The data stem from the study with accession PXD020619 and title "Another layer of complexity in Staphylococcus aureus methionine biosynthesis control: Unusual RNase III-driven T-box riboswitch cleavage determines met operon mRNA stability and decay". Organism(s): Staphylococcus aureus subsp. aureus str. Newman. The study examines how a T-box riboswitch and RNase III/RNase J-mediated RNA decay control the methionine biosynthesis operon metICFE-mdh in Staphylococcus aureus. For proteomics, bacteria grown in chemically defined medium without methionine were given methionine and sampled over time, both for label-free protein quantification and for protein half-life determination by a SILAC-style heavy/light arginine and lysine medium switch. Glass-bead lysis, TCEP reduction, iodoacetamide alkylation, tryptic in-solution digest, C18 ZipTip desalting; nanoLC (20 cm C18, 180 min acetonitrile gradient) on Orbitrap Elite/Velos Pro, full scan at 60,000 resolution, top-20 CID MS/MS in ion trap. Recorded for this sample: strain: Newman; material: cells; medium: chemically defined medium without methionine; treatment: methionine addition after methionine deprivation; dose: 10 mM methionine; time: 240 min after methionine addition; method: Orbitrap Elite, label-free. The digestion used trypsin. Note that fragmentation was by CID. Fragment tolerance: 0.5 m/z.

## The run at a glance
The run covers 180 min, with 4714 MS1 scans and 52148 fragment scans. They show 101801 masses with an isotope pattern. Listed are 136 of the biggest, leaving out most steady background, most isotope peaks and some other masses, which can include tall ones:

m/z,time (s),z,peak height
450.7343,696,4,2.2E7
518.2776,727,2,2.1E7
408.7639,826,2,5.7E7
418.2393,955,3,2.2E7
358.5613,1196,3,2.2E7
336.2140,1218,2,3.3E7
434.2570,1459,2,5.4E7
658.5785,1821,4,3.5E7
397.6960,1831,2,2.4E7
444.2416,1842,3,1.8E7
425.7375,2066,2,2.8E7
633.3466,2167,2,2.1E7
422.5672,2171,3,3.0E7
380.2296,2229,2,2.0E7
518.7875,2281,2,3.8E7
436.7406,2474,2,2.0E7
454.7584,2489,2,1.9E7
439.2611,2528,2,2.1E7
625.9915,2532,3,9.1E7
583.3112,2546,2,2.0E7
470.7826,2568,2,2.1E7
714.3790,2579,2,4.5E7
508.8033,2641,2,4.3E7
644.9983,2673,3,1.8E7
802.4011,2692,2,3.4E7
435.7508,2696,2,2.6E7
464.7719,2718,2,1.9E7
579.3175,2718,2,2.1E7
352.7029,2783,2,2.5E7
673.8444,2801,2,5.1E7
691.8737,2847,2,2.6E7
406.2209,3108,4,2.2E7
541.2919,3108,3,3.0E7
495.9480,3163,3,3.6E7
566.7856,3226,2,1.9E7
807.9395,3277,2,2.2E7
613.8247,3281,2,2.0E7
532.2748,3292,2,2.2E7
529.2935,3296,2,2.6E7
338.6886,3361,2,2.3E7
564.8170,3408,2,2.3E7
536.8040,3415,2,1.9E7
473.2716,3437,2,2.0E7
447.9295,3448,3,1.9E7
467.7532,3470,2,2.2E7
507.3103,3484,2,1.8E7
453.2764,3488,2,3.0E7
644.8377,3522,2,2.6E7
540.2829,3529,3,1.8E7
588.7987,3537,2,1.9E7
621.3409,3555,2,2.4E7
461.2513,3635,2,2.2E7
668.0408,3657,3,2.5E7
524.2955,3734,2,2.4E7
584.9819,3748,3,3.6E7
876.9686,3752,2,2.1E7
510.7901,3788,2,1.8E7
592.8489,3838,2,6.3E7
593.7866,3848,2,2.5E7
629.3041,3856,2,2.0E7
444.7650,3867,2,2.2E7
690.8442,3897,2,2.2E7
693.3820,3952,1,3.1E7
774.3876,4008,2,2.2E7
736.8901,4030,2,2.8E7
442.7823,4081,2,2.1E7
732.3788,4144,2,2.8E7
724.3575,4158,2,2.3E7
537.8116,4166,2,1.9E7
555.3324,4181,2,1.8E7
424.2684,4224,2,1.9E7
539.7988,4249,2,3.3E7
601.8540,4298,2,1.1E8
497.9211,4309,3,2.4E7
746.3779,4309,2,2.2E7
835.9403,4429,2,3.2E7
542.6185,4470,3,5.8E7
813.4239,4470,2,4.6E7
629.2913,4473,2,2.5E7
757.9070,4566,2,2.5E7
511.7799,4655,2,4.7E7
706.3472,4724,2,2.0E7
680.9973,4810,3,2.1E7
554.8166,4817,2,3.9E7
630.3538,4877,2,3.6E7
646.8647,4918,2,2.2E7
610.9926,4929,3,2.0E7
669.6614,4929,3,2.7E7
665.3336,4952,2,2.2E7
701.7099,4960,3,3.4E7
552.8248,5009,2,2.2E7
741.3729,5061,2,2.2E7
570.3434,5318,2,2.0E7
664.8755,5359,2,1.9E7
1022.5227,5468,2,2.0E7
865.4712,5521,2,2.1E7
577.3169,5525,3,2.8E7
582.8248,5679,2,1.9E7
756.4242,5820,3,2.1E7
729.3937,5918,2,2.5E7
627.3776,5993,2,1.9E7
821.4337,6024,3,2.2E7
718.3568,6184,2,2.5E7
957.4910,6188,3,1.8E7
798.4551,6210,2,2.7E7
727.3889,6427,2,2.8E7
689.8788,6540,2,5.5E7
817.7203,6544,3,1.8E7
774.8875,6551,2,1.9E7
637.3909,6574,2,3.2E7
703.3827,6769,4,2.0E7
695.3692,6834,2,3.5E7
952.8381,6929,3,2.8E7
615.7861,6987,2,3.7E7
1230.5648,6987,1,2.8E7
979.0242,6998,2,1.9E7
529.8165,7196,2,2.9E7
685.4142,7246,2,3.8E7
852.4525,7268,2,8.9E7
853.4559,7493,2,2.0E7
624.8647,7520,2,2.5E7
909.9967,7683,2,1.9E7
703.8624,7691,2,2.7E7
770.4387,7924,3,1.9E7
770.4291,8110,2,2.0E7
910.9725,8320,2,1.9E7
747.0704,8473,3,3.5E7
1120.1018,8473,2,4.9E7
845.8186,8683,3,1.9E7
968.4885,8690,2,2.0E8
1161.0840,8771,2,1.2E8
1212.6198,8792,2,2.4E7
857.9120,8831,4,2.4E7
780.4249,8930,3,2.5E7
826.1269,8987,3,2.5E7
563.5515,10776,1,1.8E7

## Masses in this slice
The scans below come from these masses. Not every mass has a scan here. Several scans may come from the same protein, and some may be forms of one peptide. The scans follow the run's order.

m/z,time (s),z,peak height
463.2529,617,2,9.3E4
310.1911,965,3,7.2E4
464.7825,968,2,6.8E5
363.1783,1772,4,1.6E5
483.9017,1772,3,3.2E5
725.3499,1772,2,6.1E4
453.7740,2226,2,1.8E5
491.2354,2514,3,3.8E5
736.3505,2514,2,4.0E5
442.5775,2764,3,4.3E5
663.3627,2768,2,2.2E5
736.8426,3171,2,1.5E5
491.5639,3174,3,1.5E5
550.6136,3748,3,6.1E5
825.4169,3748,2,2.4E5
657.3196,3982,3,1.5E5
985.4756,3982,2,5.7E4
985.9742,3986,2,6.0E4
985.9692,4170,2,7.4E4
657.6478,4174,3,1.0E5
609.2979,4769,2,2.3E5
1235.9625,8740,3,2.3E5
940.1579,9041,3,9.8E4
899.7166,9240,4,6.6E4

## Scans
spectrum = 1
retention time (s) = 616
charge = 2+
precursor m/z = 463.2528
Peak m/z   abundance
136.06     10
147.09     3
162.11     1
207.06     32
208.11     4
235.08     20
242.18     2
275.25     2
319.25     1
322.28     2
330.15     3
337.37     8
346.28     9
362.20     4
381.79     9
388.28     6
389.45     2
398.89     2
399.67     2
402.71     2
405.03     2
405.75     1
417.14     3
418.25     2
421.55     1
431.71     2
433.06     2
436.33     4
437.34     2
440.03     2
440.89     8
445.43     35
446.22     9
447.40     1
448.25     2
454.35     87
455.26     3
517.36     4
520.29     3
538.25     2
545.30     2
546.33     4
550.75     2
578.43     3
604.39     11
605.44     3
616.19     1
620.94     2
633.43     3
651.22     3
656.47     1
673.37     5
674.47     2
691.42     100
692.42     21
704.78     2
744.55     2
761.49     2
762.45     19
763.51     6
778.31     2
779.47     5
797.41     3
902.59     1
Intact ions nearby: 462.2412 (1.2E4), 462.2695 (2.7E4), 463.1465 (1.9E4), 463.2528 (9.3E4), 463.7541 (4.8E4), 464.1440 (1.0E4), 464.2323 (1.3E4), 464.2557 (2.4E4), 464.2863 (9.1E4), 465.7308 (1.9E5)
Peak assignments: 691.42 [y6], 454.35 [precursor-18^2+], 207.06 [a2], 692.42 [y6 iso1], 235.08 [b2], 762.45 [y7], 604.39 [y5], 346.28 [y6^2+], 381.79 [y7^2+], 388.28 [y3], 763.51 [y7 iso1], 779.47 [b7], 673.37 [y6-18], 517.36 [y4], 651.22 [b6], 147.09 [y1], 633.43 [b6-18], 605.44 [y5 iso1], 520.29 [b5-18], 322.28 [b3], 538.25 [b5], 389.45 [y3 iso1], 275.25 [y2]
Best match: YASSELKK, probability 99%
Source protein: Uncharacterized protein (NWMN_0725, A0A0H3K7K3)

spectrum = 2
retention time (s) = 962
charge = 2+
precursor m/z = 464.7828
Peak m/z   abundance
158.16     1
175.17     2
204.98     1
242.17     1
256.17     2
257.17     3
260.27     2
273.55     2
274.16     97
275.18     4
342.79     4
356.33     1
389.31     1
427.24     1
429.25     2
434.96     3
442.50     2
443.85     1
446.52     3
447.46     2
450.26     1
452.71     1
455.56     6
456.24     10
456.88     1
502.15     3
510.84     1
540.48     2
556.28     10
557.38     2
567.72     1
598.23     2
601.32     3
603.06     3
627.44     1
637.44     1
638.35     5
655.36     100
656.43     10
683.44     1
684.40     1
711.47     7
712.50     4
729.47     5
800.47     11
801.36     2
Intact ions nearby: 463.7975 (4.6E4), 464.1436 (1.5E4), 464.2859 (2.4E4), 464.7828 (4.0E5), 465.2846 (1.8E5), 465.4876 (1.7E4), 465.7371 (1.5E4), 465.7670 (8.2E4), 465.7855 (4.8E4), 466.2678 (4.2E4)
Peak assignments: 655.36 [b6], 274.16 [y2], 800.47 [y7], 656.43 [b6 iso1], 711.47 [y6-18], 729.47 [y6], 638.35 [b6-17], 712.50 [y6-18 iso1], 502.15 [y4], 601.32 [y5], 257.17 [y2-17], 175.17 [y1], 801.36 [y7 iso1]
Best match: KAQVIDVR, probability 99%
Source protein: Uncharacterized protein (NWMN_1438, A0A0H3K8R8)

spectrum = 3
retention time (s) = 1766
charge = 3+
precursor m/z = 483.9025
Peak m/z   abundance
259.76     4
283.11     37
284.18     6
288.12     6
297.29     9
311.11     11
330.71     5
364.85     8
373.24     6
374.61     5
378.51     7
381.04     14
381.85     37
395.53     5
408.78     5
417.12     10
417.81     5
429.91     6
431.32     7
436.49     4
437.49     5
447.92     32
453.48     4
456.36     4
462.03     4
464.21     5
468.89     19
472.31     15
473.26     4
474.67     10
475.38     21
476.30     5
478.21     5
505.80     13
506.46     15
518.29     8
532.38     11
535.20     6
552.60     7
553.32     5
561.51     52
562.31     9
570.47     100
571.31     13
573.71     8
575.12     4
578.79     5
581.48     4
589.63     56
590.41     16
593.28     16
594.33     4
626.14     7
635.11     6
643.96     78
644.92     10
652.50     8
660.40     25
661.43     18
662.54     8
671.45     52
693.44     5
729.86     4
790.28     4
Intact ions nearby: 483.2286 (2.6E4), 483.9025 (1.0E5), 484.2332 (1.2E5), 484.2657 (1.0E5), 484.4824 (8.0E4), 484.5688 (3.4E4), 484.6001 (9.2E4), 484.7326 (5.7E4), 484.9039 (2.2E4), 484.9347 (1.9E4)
Peak assignments: 570.47 [y10^2+], 643.96 [y11^2+], 283.11 [a2], 660.40 [y6], 381.04 [y3], 505.80 [y9^2+], 311.11 [b2], 518.29 [y4], 578.79 [b10^2+], 330.71 [y6^2+], 790.28 [b6]
Best match: YFEHNVAAHSFK, probability 99%
Source protein: Uncharacterized protein (NWMN_0725, A0A0H3K7K3)

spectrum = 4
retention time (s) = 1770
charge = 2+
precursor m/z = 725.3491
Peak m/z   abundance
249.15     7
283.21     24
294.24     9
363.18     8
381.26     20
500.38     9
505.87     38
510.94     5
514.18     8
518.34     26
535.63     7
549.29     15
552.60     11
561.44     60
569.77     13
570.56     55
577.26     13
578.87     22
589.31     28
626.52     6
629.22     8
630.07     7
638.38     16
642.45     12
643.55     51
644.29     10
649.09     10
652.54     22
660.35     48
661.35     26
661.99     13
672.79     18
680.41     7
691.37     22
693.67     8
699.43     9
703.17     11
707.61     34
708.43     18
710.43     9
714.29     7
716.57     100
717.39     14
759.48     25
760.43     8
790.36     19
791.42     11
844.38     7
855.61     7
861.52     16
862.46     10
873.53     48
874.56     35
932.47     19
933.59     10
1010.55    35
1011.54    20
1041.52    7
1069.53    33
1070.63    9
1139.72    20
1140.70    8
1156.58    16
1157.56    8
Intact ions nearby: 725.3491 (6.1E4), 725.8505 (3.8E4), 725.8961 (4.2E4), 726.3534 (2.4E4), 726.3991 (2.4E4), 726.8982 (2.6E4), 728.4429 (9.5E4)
Same neutral mass as scan 3, at another charge and at about the same time. Recurring here: that scan's b6, y3, y4, y6, y9^2+ and y10^2+.
Peak assignments: 716.57 [precursor-18^2+], 561.44 [y10-18^2+], 570.56 [y10^2+], 660.35 [y6], 873.53 [y8], 505.87 [y9^2+], 1010.55 [y9], 1069.53 [b9], 589.31 [y5], 661.35 [y6 iso1], 518.34 [y4], 759.48 [y7], 283.21 [a2], 691.37 [b5], 1139.72 [y10], 1011.54 [y9 iso1], 381.26 [y3], 790.36 [b6], 932.47 [b8], 1156.58 [b10], 861.52 [b7], 549.29 [a4], 577.26 [b4], 791.42 [b6 iso1], 933.59 [b8 iso1], 862.46 [b7 iso1], 294.24 [y2], 1070.63 [b9 iso1], 760.43 [y7 iso1], 1140.70 [y10 iso1], 1157.56 [b10 iso1], 1041.52 [a9], 855.61 [y8-18], 844.38 [b7-17]
Best match: YFEHNVAAHSFK, probability 99%
Source protein: Uncharacterized protein (NWMN_0725, A0A0H3K7K3)

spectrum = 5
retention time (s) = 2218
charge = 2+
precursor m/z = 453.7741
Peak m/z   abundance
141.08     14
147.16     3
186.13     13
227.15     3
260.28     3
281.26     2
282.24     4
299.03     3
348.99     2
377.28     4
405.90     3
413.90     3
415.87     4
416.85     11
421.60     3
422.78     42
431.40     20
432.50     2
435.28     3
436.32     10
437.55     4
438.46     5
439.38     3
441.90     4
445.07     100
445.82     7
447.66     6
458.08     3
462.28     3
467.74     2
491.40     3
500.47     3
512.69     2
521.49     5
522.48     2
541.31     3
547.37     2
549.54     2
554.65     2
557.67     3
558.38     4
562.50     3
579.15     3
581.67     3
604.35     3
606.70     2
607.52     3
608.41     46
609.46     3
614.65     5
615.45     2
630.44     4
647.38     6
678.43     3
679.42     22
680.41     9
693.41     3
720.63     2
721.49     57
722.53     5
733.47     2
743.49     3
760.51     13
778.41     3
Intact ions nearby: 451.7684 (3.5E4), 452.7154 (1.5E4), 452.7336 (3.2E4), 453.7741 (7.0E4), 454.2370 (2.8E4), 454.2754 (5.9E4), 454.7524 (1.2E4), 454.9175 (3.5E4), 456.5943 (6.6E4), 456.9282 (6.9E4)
Peak assignments: 445.07 [precursor-18^2+], 721.49 [y6], 186.13 [b2], 760.51 [b7], 647.38 [b6], 722.53 [y6 iso1], 630.44 [b6-17], 743.49 [b7-17], 260.28 [y2], 147.16 [y1], 778.41 [y7], 541.31 [y5-17]
Best match: KGYQVALK, probability 45%; alternatively something else, probability 55%
Source protein: Glutathione hydrolase proenzyme (ggt, A0A641A862), if the peptide is right

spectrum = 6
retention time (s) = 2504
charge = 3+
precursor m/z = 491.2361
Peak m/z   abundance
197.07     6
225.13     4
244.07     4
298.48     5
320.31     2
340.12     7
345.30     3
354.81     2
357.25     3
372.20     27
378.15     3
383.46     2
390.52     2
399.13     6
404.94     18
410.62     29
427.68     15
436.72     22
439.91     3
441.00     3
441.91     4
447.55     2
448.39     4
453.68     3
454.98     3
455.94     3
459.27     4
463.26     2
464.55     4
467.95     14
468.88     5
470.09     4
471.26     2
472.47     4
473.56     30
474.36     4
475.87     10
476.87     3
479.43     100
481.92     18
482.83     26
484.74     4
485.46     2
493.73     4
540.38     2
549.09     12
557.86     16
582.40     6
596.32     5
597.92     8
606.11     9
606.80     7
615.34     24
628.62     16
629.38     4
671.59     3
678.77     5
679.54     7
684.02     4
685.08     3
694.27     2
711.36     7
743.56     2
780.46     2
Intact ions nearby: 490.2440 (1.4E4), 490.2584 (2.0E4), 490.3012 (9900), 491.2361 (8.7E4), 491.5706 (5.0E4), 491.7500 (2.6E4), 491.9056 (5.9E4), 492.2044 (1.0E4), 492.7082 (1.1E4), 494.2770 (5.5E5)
Peak assignments: 410.62 [y10^3+], 372.20 [y6^2+], 615.34 [y10^2+], 436.72 [y7^2+], 557.86 [y9^2+], 427.68 [y7-18^2+], 596.32 [y5], 459.27 [y4], 345.30 [y3]
Best match: ELDQNEFHNGIR, probability 99%
Source protein: Uncharacterized protein (NWMN_1438, A0A0H3K8R8)

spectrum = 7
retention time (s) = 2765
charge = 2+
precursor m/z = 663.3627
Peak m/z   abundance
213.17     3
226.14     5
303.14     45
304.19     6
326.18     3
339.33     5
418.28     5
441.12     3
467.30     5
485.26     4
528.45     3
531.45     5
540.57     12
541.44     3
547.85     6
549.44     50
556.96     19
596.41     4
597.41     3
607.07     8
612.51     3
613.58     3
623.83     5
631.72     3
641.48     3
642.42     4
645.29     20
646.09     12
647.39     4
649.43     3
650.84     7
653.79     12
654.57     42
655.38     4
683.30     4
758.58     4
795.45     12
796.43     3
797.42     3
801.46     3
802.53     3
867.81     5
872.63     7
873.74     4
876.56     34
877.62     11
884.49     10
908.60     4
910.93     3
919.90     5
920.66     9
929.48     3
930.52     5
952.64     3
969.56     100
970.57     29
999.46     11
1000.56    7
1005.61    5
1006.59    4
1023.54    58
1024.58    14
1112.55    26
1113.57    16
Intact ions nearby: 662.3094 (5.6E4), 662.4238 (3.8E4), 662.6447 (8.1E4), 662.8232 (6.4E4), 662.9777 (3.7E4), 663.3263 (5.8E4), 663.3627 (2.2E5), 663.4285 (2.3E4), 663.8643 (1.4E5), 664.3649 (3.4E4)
Peak assignments: 969.56 [y8], 1023.54 [b9], 549.44 [y9^2+], 303.14 [y2], 654.57 [precursor-18^2+], 970.57 [y8 iso1], 645.29 [y5], 1024.58 [b9 iso1], 540.57 [y9-18^2+], 795.45 [b7], 1005.61 [b9-18], 339.33 [b3-18], 418.28 [y3], 908.60 [b8], 485.26 [y8^2+], 796.43 [b7 iso1]
Best match: LDKPNLNIDQR, probability 99%
Source protein: HTH-type transcriptional regulator TcaR (tcaR, A6QJJ8)

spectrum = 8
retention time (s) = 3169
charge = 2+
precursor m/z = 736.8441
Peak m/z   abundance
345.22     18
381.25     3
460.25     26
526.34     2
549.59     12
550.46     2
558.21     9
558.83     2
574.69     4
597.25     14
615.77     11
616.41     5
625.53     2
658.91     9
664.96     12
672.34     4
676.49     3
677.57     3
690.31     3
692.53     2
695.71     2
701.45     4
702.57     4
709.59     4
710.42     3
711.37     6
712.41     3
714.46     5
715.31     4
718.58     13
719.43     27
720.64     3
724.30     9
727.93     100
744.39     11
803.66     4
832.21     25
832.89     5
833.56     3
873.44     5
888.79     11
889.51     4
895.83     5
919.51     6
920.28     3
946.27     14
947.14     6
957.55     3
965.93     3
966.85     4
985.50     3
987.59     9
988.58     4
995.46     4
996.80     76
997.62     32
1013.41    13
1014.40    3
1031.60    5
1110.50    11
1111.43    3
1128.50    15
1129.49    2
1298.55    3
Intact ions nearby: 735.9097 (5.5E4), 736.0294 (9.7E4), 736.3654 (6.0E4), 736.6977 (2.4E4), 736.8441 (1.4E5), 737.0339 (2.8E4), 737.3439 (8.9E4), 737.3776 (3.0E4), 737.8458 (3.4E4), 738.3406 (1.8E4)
Relative to scan 6, this peptide measures about 0.99 Da heavier. Recurring here: scan 6's y3, y9^2+ and y10^2+.
Peak assignments: 727.93 [precursor-18^2+], 460.25 [y4], 345.22 [y3], 1128.50 [b9], 597.25 [y5], 1013.41 [b8], 615.77 [y10^2+], 744.39 [y6], 1110.50 [b9-18], 987.59 [y8], 558.21 [y9^2+], 711.37 [b6-18], 873.44 [y7], 995.46 [b8-18], 988.58 [y8 iso1], 672.34 [y11^2+], 1014.40 [b8 iso1], 1298.55 [b11], 1129.49 [b9 iso1]
Best match: ELDQNEFHN(deam)GIR, probability 99%
Source protein: Uncharacterized protein (NWMN_1438, A0A0H3K8R8)

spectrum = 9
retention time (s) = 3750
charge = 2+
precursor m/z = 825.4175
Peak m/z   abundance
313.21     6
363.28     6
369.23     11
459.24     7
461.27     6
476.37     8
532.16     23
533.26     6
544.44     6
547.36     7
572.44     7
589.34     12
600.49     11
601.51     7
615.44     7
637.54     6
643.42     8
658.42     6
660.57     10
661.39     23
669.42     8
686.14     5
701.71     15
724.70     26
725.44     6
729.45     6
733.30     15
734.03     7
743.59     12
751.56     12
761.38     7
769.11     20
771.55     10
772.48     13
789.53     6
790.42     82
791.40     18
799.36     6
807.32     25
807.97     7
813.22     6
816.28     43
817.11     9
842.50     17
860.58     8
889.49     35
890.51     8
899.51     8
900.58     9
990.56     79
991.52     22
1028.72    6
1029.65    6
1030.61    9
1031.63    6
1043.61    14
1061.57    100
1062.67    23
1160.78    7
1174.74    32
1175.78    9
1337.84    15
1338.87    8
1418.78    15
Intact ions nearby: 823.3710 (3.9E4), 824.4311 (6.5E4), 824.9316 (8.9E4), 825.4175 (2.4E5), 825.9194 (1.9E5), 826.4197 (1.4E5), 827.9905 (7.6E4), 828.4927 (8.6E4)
Peak assignments: 1061.57 [y9], 790.42 [y6], 990.56 [y8], 816.28 [precursor-18^2+], 889.49 [y7], 1174.74 [y10], 661.39 [y5], 1062.67 [y9 iso1], 991.52 [y8 iso1], 769.11 [y13^2+], 791.40 [y6 iso1], 842.50 [b8-18], 1337.84 [y11], 1418.78 [b12], 1043.61 [y9-18], 772.48 [y6-18], 589.34 [b5], 369.23 [y3], 660.57 [b6 or y11-18^2+], 1175.78 [y10 iso1], 860.58 [b8], 476.37 [b4], 890.51 [y7 iso1], 1338.87 [y11 iso1], 669.42 [y11^2+], 572.44 [b5-17], 459.24 [b4-17], 761.38 [b7], 313.21 [b3]
Best match: IAQYLATVEEYHGR, probability 99%
Source protein: Uncharacterized protein (NWMN_0725, A0A0H3K7K3)

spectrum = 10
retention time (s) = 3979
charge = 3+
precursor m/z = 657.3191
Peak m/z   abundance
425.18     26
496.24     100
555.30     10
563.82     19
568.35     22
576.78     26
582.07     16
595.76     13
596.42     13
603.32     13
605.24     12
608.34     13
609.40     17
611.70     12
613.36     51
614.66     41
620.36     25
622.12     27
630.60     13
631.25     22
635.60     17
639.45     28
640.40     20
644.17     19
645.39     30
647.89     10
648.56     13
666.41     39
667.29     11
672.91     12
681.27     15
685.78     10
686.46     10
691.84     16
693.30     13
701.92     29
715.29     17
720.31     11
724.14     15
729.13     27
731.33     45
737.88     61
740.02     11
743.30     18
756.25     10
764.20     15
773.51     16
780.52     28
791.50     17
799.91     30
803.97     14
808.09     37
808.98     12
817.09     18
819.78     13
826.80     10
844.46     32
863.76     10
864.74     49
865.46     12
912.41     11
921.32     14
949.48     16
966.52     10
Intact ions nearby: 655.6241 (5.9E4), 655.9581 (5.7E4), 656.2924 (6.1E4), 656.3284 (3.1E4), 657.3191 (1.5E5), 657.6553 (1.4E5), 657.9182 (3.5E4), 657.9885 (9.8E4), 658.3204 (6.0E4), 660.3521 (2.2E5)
Peak assignments: 496.24 [y4], 737.88 [b13^2+], 731.33 [b6], 666.41 [y6], 808.09 [b15-18^2+], 844.46 [b7], 799.91 [y14^2+], 701.92 [y12^2+], 425.18 [y3], 620.36 [y11^2+], 568.35 [b5], 563.82 [y10^2+], 817.09 [b15^2+], 609.40 [y5], 773.51 [b14^2+], 681.27 [b12^2+], 595.76 [b10^2+], 667.29 [y6 iso1], 966.52 [y9]
Best match: KDQPVYLC(cam)DANGIASYR, probability 99%
Source protein: Uncharacterized protein (NWMN_1438, A0A0H3K8R8)

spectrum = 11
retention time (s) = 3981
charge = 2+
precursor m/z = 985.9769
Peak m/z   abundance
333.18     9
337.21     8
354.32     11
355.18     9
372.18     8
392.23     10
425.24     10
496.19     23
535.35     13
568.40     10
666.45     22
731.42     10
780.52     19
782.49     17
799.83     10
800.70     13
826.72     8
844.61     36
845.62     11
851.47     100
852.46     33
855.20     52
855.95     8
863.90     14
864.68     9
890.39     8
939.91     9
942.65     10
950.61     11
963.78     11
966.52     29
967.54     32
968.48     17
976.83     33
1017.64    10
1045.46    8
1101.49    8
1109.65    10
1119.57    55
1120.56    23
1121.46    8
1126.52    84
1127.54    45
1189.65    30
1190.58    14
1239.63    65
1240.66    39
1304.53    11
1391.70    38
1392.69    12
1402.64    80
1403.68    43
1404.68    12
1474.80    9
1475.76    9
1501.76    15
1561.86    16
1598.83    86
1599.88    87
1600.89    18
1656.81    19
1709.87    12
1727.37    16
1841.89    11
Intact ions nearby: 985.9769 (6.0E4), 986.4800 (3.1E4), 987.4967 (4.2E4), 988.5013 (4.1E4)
Peak assignments: 851.47 [y8], 1599.88 [y14 iso1], 1598.83 [y14], 1126.52 [y10], 1402.64 [y12], 1239.63 [y11], 1119.57 [b9], 1127.54 [y10 iso1], 1403.68 [y12 iso1], 1240.66 [y11 iso1], 844.61 [b7], 976.83 [precursor-18^2+], 852.46 [y8 iso1], 966.52 [y9], 1120.56 [b9 iso1], 496.19 [y4], 666.45 [y6], 780.52 [y7], 1501.76 [y13], 863.90 [y15^2+], 1709.87 [y15-17], 1304.53 [b11], 845.62 [b7 iso1], 1841.89 [y16], 354.32 [b3-18], 568.40 [b5], 425.24 [y3], 731.42 [b6], 1475.76 [b13 iso1], 1474.80 [b13], 372.18 [b3], 1101.49 [b9-18]
Best match: KDQPVYLC(cam)DANGIASYR with an M+1 precursor, probability 99%
Source protein: Uncharacterized protein (NWMN_1438, A0A0H3K8R8)

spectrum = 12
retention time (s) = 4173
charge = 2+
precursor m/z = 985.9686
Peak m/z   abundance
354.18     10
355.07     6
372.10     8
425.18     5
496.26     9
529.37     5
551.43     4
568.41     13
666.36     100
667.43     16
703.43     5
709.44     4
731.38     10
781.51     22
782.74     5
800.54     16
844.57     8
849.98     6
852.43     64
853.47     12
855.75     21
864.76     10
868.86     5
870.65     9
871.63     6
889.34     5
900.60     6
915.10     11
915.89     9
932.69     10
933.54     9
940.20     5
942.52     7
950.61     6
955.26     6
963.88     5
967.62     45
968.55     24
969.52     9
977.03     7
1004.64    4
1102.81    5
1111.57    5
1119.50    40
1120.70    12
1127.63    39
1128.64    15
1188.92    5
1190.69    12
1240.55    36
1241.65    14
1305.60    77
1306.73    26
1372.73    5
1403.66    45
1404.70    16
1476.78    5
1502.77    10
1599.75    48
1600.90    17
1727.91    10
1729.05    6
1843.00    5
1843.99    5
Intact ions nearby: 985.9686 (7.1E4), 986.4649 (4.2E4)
Against scan 10, this peptide measures about 0.99 Da heavier. The peaks in common include that scan's b5, b6, b7, y3, y4 and y6.
Peak assignments: 666.36 [y6], 1305.60 [b11], 852.43 [y8], 1599.75 [y14], 967.62 [y9], 1403.66 [y12], 1119.50 [b9], 1127.63 [y10], 1240.55 [y11], 1306.73 [b11 iso1], 968.55 [y9 iso1], 781.51 [y7], 1600.90 [y14 iso1], 800.54 [y14^2+], 667.43 [y6 iso1], 1404.70 [y12 iso1], 1128.64 [y10 iso1], 1241.65 [y11 iso1], 568.41 [b5], 853.47 [y8 iso1], 1190.69 [b10], 1120.70 [b9 iso1], 1727.91 [y15], 354.18 [b3-18], 1502.77 [y13], 731.38 [b6], 864.76 [y15^2+], 496.26 [y4], 844.57 [b7], 372.10 [b3], 977.03 [precursor-18^2+], 1729.05 [y15 iso1], 1843.00 [y16], 1843.99 [y16 iso1], 703.43 [a6], 425.18 [y3], 1004.64 [b8]
Best match: KDQPVYLC(cam)DAN(deam)GIASYR, probability 99%
Source protein: Uncharacterized protein (NWMN_1438, A0A0H3K8R8)

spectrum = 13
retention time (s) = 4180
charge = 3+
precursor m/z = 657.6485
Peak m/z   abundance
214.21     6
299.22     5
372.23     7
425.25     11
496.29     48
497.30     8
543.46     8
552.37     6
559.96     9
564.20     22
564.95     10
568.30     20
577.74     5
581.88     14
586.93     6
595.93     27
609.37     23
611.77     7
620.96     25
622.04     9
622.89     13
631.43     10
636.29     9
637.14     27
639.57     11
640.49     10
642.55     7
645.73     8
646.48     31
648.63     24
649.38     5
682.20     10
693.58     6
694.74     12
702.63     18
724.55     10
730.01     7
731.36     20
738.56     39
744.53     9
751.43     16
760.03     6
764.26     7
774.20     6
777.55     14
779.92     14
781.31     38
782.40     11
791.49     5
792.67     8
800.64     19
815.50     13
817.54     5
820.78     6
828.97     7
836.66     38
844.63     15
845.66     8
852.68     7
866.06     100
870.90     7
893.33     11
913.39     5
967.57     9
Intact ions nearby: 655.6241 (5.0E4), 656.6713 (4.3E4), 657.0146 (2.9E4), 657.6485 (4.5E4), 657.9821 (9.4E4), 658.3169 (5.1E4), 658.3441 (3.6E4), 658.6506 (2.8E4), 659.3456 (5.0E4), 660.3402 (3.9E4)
Same neutral mass as scan 12, in a different charge state and at about the same time. The peaks in common include that scan's b5, b6, b7, y3, y4, y7, y9 and y14^2+.
Peak assignments: 496.29 [y4], 738.56 [b13^2+], 781.31 [y7], 595.93 [b10^2+], 620.96 [y11^2+], 609.37 [y5], 564.20 [y10^2+], 731.36 [b6], 568.30 [b5], 800.64 [y14^2+], 702.63 [y12^2+], 844.63 [b7], 425.25 [y3], 782.40 [y7 iso1], 967.57 [y9], 497.30 [y4 iso1], 845.66 [b7 iso1], 611.77 [y11-18^2+], 372.23 [b3], 586.93 [b10-18^2+], 791.49 [y14-18^2+], 817.54 [b15^2+]
Best match: KDQPVYLC(cam)DAN(deam)GIASYR, probability 98%
Source protein: Uncharacterized protein (NWMN_1438, A0A0H3K8R8)

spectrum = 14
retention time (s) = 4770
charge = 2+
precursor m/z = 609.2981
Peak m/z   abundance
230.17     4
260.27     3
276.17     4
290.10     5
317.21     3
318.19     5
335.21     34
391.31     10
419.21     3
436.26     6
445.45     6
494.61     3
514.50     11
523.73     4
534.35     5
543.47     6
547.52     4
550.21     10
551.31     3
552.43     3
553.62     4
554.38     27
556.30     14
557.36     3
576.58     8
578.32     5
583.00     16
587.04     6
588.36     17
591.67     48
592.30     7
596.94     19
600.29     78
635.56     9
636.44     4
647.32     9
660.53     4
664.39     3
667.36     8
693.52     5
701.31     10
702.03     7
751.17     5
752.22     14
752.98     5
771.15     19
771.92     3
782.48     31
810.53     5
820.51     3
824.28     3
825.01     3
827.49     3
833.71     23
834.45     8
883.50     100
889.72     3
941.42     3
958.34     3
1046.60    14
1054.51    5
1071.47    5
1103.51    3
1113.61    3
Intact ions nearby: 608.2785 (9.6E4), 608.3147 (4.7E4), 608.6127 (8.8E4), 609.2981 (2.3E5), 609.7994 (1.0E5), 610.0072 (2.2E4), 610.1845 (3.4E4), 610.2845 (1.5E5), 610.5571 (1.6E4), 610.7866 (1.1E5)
Peak assignments: 883.50 [y7], 600.29 [precursor-18^2+], 335.21 [b3], 782.48 [y6], 554.38 [y4], 1046.60 [y8], 391.31 [y3], 647.32 [b6-17], 667.36 [y5], 436.26 [b4], 1054.51 [b9-17], 1071.47 [b9], 318.19 [b3-17], 827.49 [b7], 941.42 [b8-17], 419.21 [b4-17], 664.39 [b6], 317.21 [b3-18], 552.43 [y9^2+], 1103.51 [y9], 260.27 [y2], 551.31 [b5]
Best match: NGYTDIYMLK, probability 99%
Source protein: Uncharacterized protein (NWMN_1438, A0A0H3K8R8)

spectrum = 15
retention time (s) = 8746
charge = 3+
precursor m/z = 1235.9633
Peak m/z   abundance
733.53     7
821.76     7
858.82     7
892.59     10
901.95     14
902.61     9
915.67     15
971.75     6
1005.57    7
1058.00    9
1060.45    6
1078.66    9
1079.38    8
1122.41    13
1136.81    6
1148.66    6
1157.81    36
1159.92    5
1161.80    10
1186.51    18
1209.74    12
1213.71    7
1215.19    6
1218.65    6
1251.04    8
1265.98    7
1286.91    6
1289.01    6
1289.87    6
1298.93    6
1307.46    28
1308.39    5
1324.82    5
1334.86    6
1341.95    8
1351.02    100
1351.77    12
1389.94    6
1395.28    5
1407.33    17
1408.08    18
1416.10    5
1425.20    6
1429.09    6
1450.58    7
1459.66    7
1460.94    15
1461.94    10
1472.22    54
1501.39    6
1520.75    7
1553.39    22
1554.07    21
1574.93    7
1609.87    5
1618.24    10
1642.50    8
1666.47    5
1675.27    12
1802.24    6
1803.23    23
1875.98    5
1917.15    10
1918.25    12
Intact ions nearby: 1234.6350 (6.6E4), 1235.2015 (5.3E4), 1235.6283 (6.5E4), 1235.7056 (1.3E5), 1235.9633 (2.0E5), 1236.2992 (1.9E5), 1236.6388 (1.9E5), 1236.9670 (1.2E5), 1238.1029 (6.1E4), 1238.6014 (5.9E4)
Peak assignments: 1351.02 [y24^2+], 1472.22 [y26^2+], 1157.81 [y10], 1307.46 [y23^2+], 1553.39 [y27^2+], 1186.51 [y21^2+], 1407.33 [y25^2+], 915.67 [y16^2+], 1122.41 [y20^2+], 1675.27 [y29^2+], 1618.24 [y28^2+], 892.59 [b7], 1078.66 [y19^2+], 1642.50 [b29-18^2+], 733.53 [y6], 1005.57 [b8], 1060.45 [y9], 1875.98 [b16]
Best match: DLQNEYEISLEQSNVLGMLNKEPLTISEITQR with an M+1 precursor, probability 70%; alternatively DLQNEYEISLEQSNVLGMLN(deam)KEPLTISEITQR, probability 10%; alternatively DLQNEYEISLEQSN(deam)VLGMLNKEPLTISEITQR, probability 10%; alternatively DLQNEYEISLEQ(deam)SNVLGMLNKEPLTISEITQR, probability 5%
Source protein: HTH-type transcriptional regulator TcaR (tcaR, A6QJJ8)

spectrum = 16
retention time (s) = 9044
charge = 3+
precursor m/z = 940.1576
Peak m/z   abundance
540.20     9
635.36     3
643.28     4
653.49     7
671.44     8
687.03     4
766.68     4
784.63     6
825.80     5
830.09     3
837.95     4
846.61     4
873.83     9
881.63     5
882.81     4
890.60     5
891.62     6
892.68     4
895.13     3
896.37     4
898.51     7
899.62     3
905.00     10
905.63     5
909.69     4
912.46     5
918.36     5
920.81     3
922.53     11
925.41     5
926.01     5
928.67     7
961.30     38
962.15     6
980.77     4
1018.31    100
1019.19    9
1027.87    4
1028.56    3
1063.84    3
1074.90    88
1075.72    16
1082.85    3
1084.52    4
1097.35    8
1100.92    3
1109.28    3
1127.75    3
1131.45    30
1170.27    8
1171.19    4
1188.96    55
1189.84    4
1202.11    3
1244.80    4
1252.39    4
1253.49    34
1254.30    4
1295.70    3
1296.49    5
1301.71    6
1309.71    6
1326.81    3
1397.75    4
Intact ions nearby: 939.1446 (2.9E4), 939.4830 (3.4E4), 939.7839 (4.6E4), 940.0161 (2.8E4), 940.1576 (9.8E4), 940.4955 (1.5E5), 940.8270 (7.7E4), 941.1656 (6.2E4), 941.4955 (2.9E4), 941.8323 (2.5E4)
Peak assignments: 1018.31 [y19^2+], 1074.90 [y20^2+], 1188.96 [y22^2+], 961.30 [y18^2+], 1253.49 [y23^2+], 1131.45 [y21^2+], 540.20 [b5-18], 873.83 [y24^3+], 671.44 [b6], 898.51 [b8], 784.63 [b7], 890.60 [y8], 1397.75 [y13], 1326.81 [y12], 899.62 [b8 iso1]
Best match: LSLEDLINPAIELAIEGHAANWATEK, probability 99%
Source protein: Glutathione hydrolase proenzyme (ggt, A0A641A862)

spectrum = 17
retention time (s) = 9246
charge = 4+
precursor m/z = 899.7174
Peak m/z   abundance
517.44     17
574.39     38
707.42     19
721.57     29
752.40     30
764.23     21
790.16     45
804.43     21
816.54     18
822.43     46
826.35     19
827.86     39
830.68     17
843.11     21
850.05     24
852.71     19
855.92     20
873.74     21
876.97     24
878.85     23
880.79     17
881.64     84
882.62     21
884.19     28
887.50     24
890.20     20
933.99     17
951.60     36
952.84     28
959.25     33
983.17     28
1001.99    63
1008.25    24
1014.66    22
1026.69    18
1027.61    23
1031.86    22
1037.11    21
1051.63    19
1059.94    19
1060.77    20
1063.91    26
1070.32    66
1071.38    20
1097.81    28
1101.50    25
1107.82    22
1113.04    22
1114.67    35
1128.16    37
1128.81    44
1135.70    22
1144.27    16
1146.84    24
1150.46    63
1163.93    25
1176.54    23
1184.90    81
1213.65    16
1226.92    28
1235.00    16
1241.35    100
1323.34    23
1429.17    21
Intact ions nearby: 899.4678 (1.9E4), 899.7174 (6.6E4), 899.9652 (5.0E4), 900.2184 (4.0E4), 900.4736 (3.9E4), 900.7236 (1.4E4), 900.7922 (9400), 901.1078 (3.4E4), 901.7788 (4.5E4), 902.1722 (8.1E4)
Peak assignments: 1184.90 [b22^2+], 1150.46 [b31^3+], 822.43 [y7], 790.16 [b22^3+], 827.86 [y22^3+ or b23^3+], 574.39 [y5], 1128.16 [b21^2+], 951.60 [y8], 1114.67 [y9], 959.25 [b26^3+], 721.57 [y6], 764.23 [b14^2+], 707.42 [b13^2+], 517.44 [y4]
Best match: LQEGKDDSLEGQILSVADKIDLLYETFGEIQK with an M+1 precursor, probability 85%; alternatively something else, probability 15%
Source protein: Uncharacterized protein (NWMN_0725, A0A0H3K7K3)

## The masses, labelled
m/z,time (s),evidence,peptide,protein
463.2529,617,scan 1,YASSELKK,Uncharacterized protein (A0A0H3K7K3)
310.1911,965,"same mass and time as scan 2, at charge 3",KAQVIDVR,Uncharacterized protein (A0A0H3K8R8)
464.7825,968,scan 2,KAQVIDVR,Uncharacterized protein (A0A0H3K8R8)
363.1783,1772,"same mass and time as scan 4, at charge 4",YFEHNVAAHSFK,Uncharacterized protein (A0A0H3K7K3)
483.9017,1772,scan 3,YFEHNVAAHSFK,Uncharacterized protein (A0A0H3K7K3)
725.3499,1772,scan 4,YFEHNVAAHSFK,Uncharacterized protein (A0A0H3K7K3)
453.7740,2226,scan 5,KGYQVALK (only a guess),"ggt, if the peptide is right"
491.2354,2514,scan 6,ELDQNEFHNGIR,Uncharacterized protein (A0A0H3K8R8)
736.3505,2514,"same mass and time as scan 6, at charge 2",ELDQNEFHNGIR,Uncharacterized protein (A0A0H3K8R8)
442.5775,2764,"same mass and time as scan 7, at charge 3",LDKPNLNIDQR,tcaR
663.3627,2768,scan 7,LDKPNLNIDQR,tcaR
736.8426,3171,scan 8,ELDQNEFHN(deam)GIR,Uncharacterized protein (A0A0H3K8R8)
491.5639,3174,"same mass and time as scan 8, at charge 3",ELDQNEFHN(deam)GIR,Uncharacterized protein (A0A0H3K8R8)
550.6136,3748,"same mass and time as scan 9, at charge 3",IAQYLATVEEYHGR,Uncharacterized protein (A0A0H3K7K3)
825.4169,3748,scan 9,IAQYLATVEEYHGR,Uncharacterized protein (A0A0H3K7K3)
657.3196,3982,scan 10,KDQPVYLC(cam)DANGIASYR,Uncharacterized protein (A0A0H3K8R8)
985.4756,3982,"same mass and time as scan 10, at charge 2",KDQPVYLC(cam)DANGIASYR,Uncharacterized protein (A0A0H3K8R8)
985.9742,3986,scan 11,KDQPVYLC(cam)DANGIASYR with an M+1 precursor,Uncharacterized protein (A0A0H3K8R8)
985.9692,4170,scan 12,KDQPVYLC(cam)DAN(deam)GIASYR,Uncharacterized protein (A0A0H3K8R8)
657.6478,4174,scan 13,KDQPVYLC(cam)DAN(deam)GIASYR,Uncharacterized protein (A0A0H3K8R8)
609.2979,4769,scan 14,NGYTDIYMLK,Uncharacterized protein (A0A0H3K8R8)
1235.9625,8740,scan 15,DLQNEYEISLEQSNVLGMLNKEPLTISEITQR with an M+1 precursor (uncertain),tcaR
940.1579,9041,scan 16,LSLEDLINPAIELAIEGHAANWATEK,ggt
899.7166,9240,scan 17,LQEGKDDSLEGQILSVADKIDLLYETFGEIQK with an M+1 precursor,Uncharacterized protein (A0A0H3K7K3)

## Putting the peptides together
- Scans 1, 3, 4, 9 and 17: 4 peptides of Uncharacterized protein (NWMN_0725, A0A0H3K7K3). These scans cover residues 25-36, 40-53, 83-90 and 120-151 of its 216 residues.
- Scans 2, 6, 8, 10, 11, 12, 13 and 14: 4 peptides of Uncharacterized protein (NWMN_1438, A0A0H3K8R8). These scans cover residues 32-51, 81-97 and 105-114 of its 128 residues.
- Scans 7 and 15: 2 peptides of HTH-type transcriptional regulator TcaR (tcaR, A6QJJ8). These scans cover residues 29-60 and 83-93 of its 151 residues.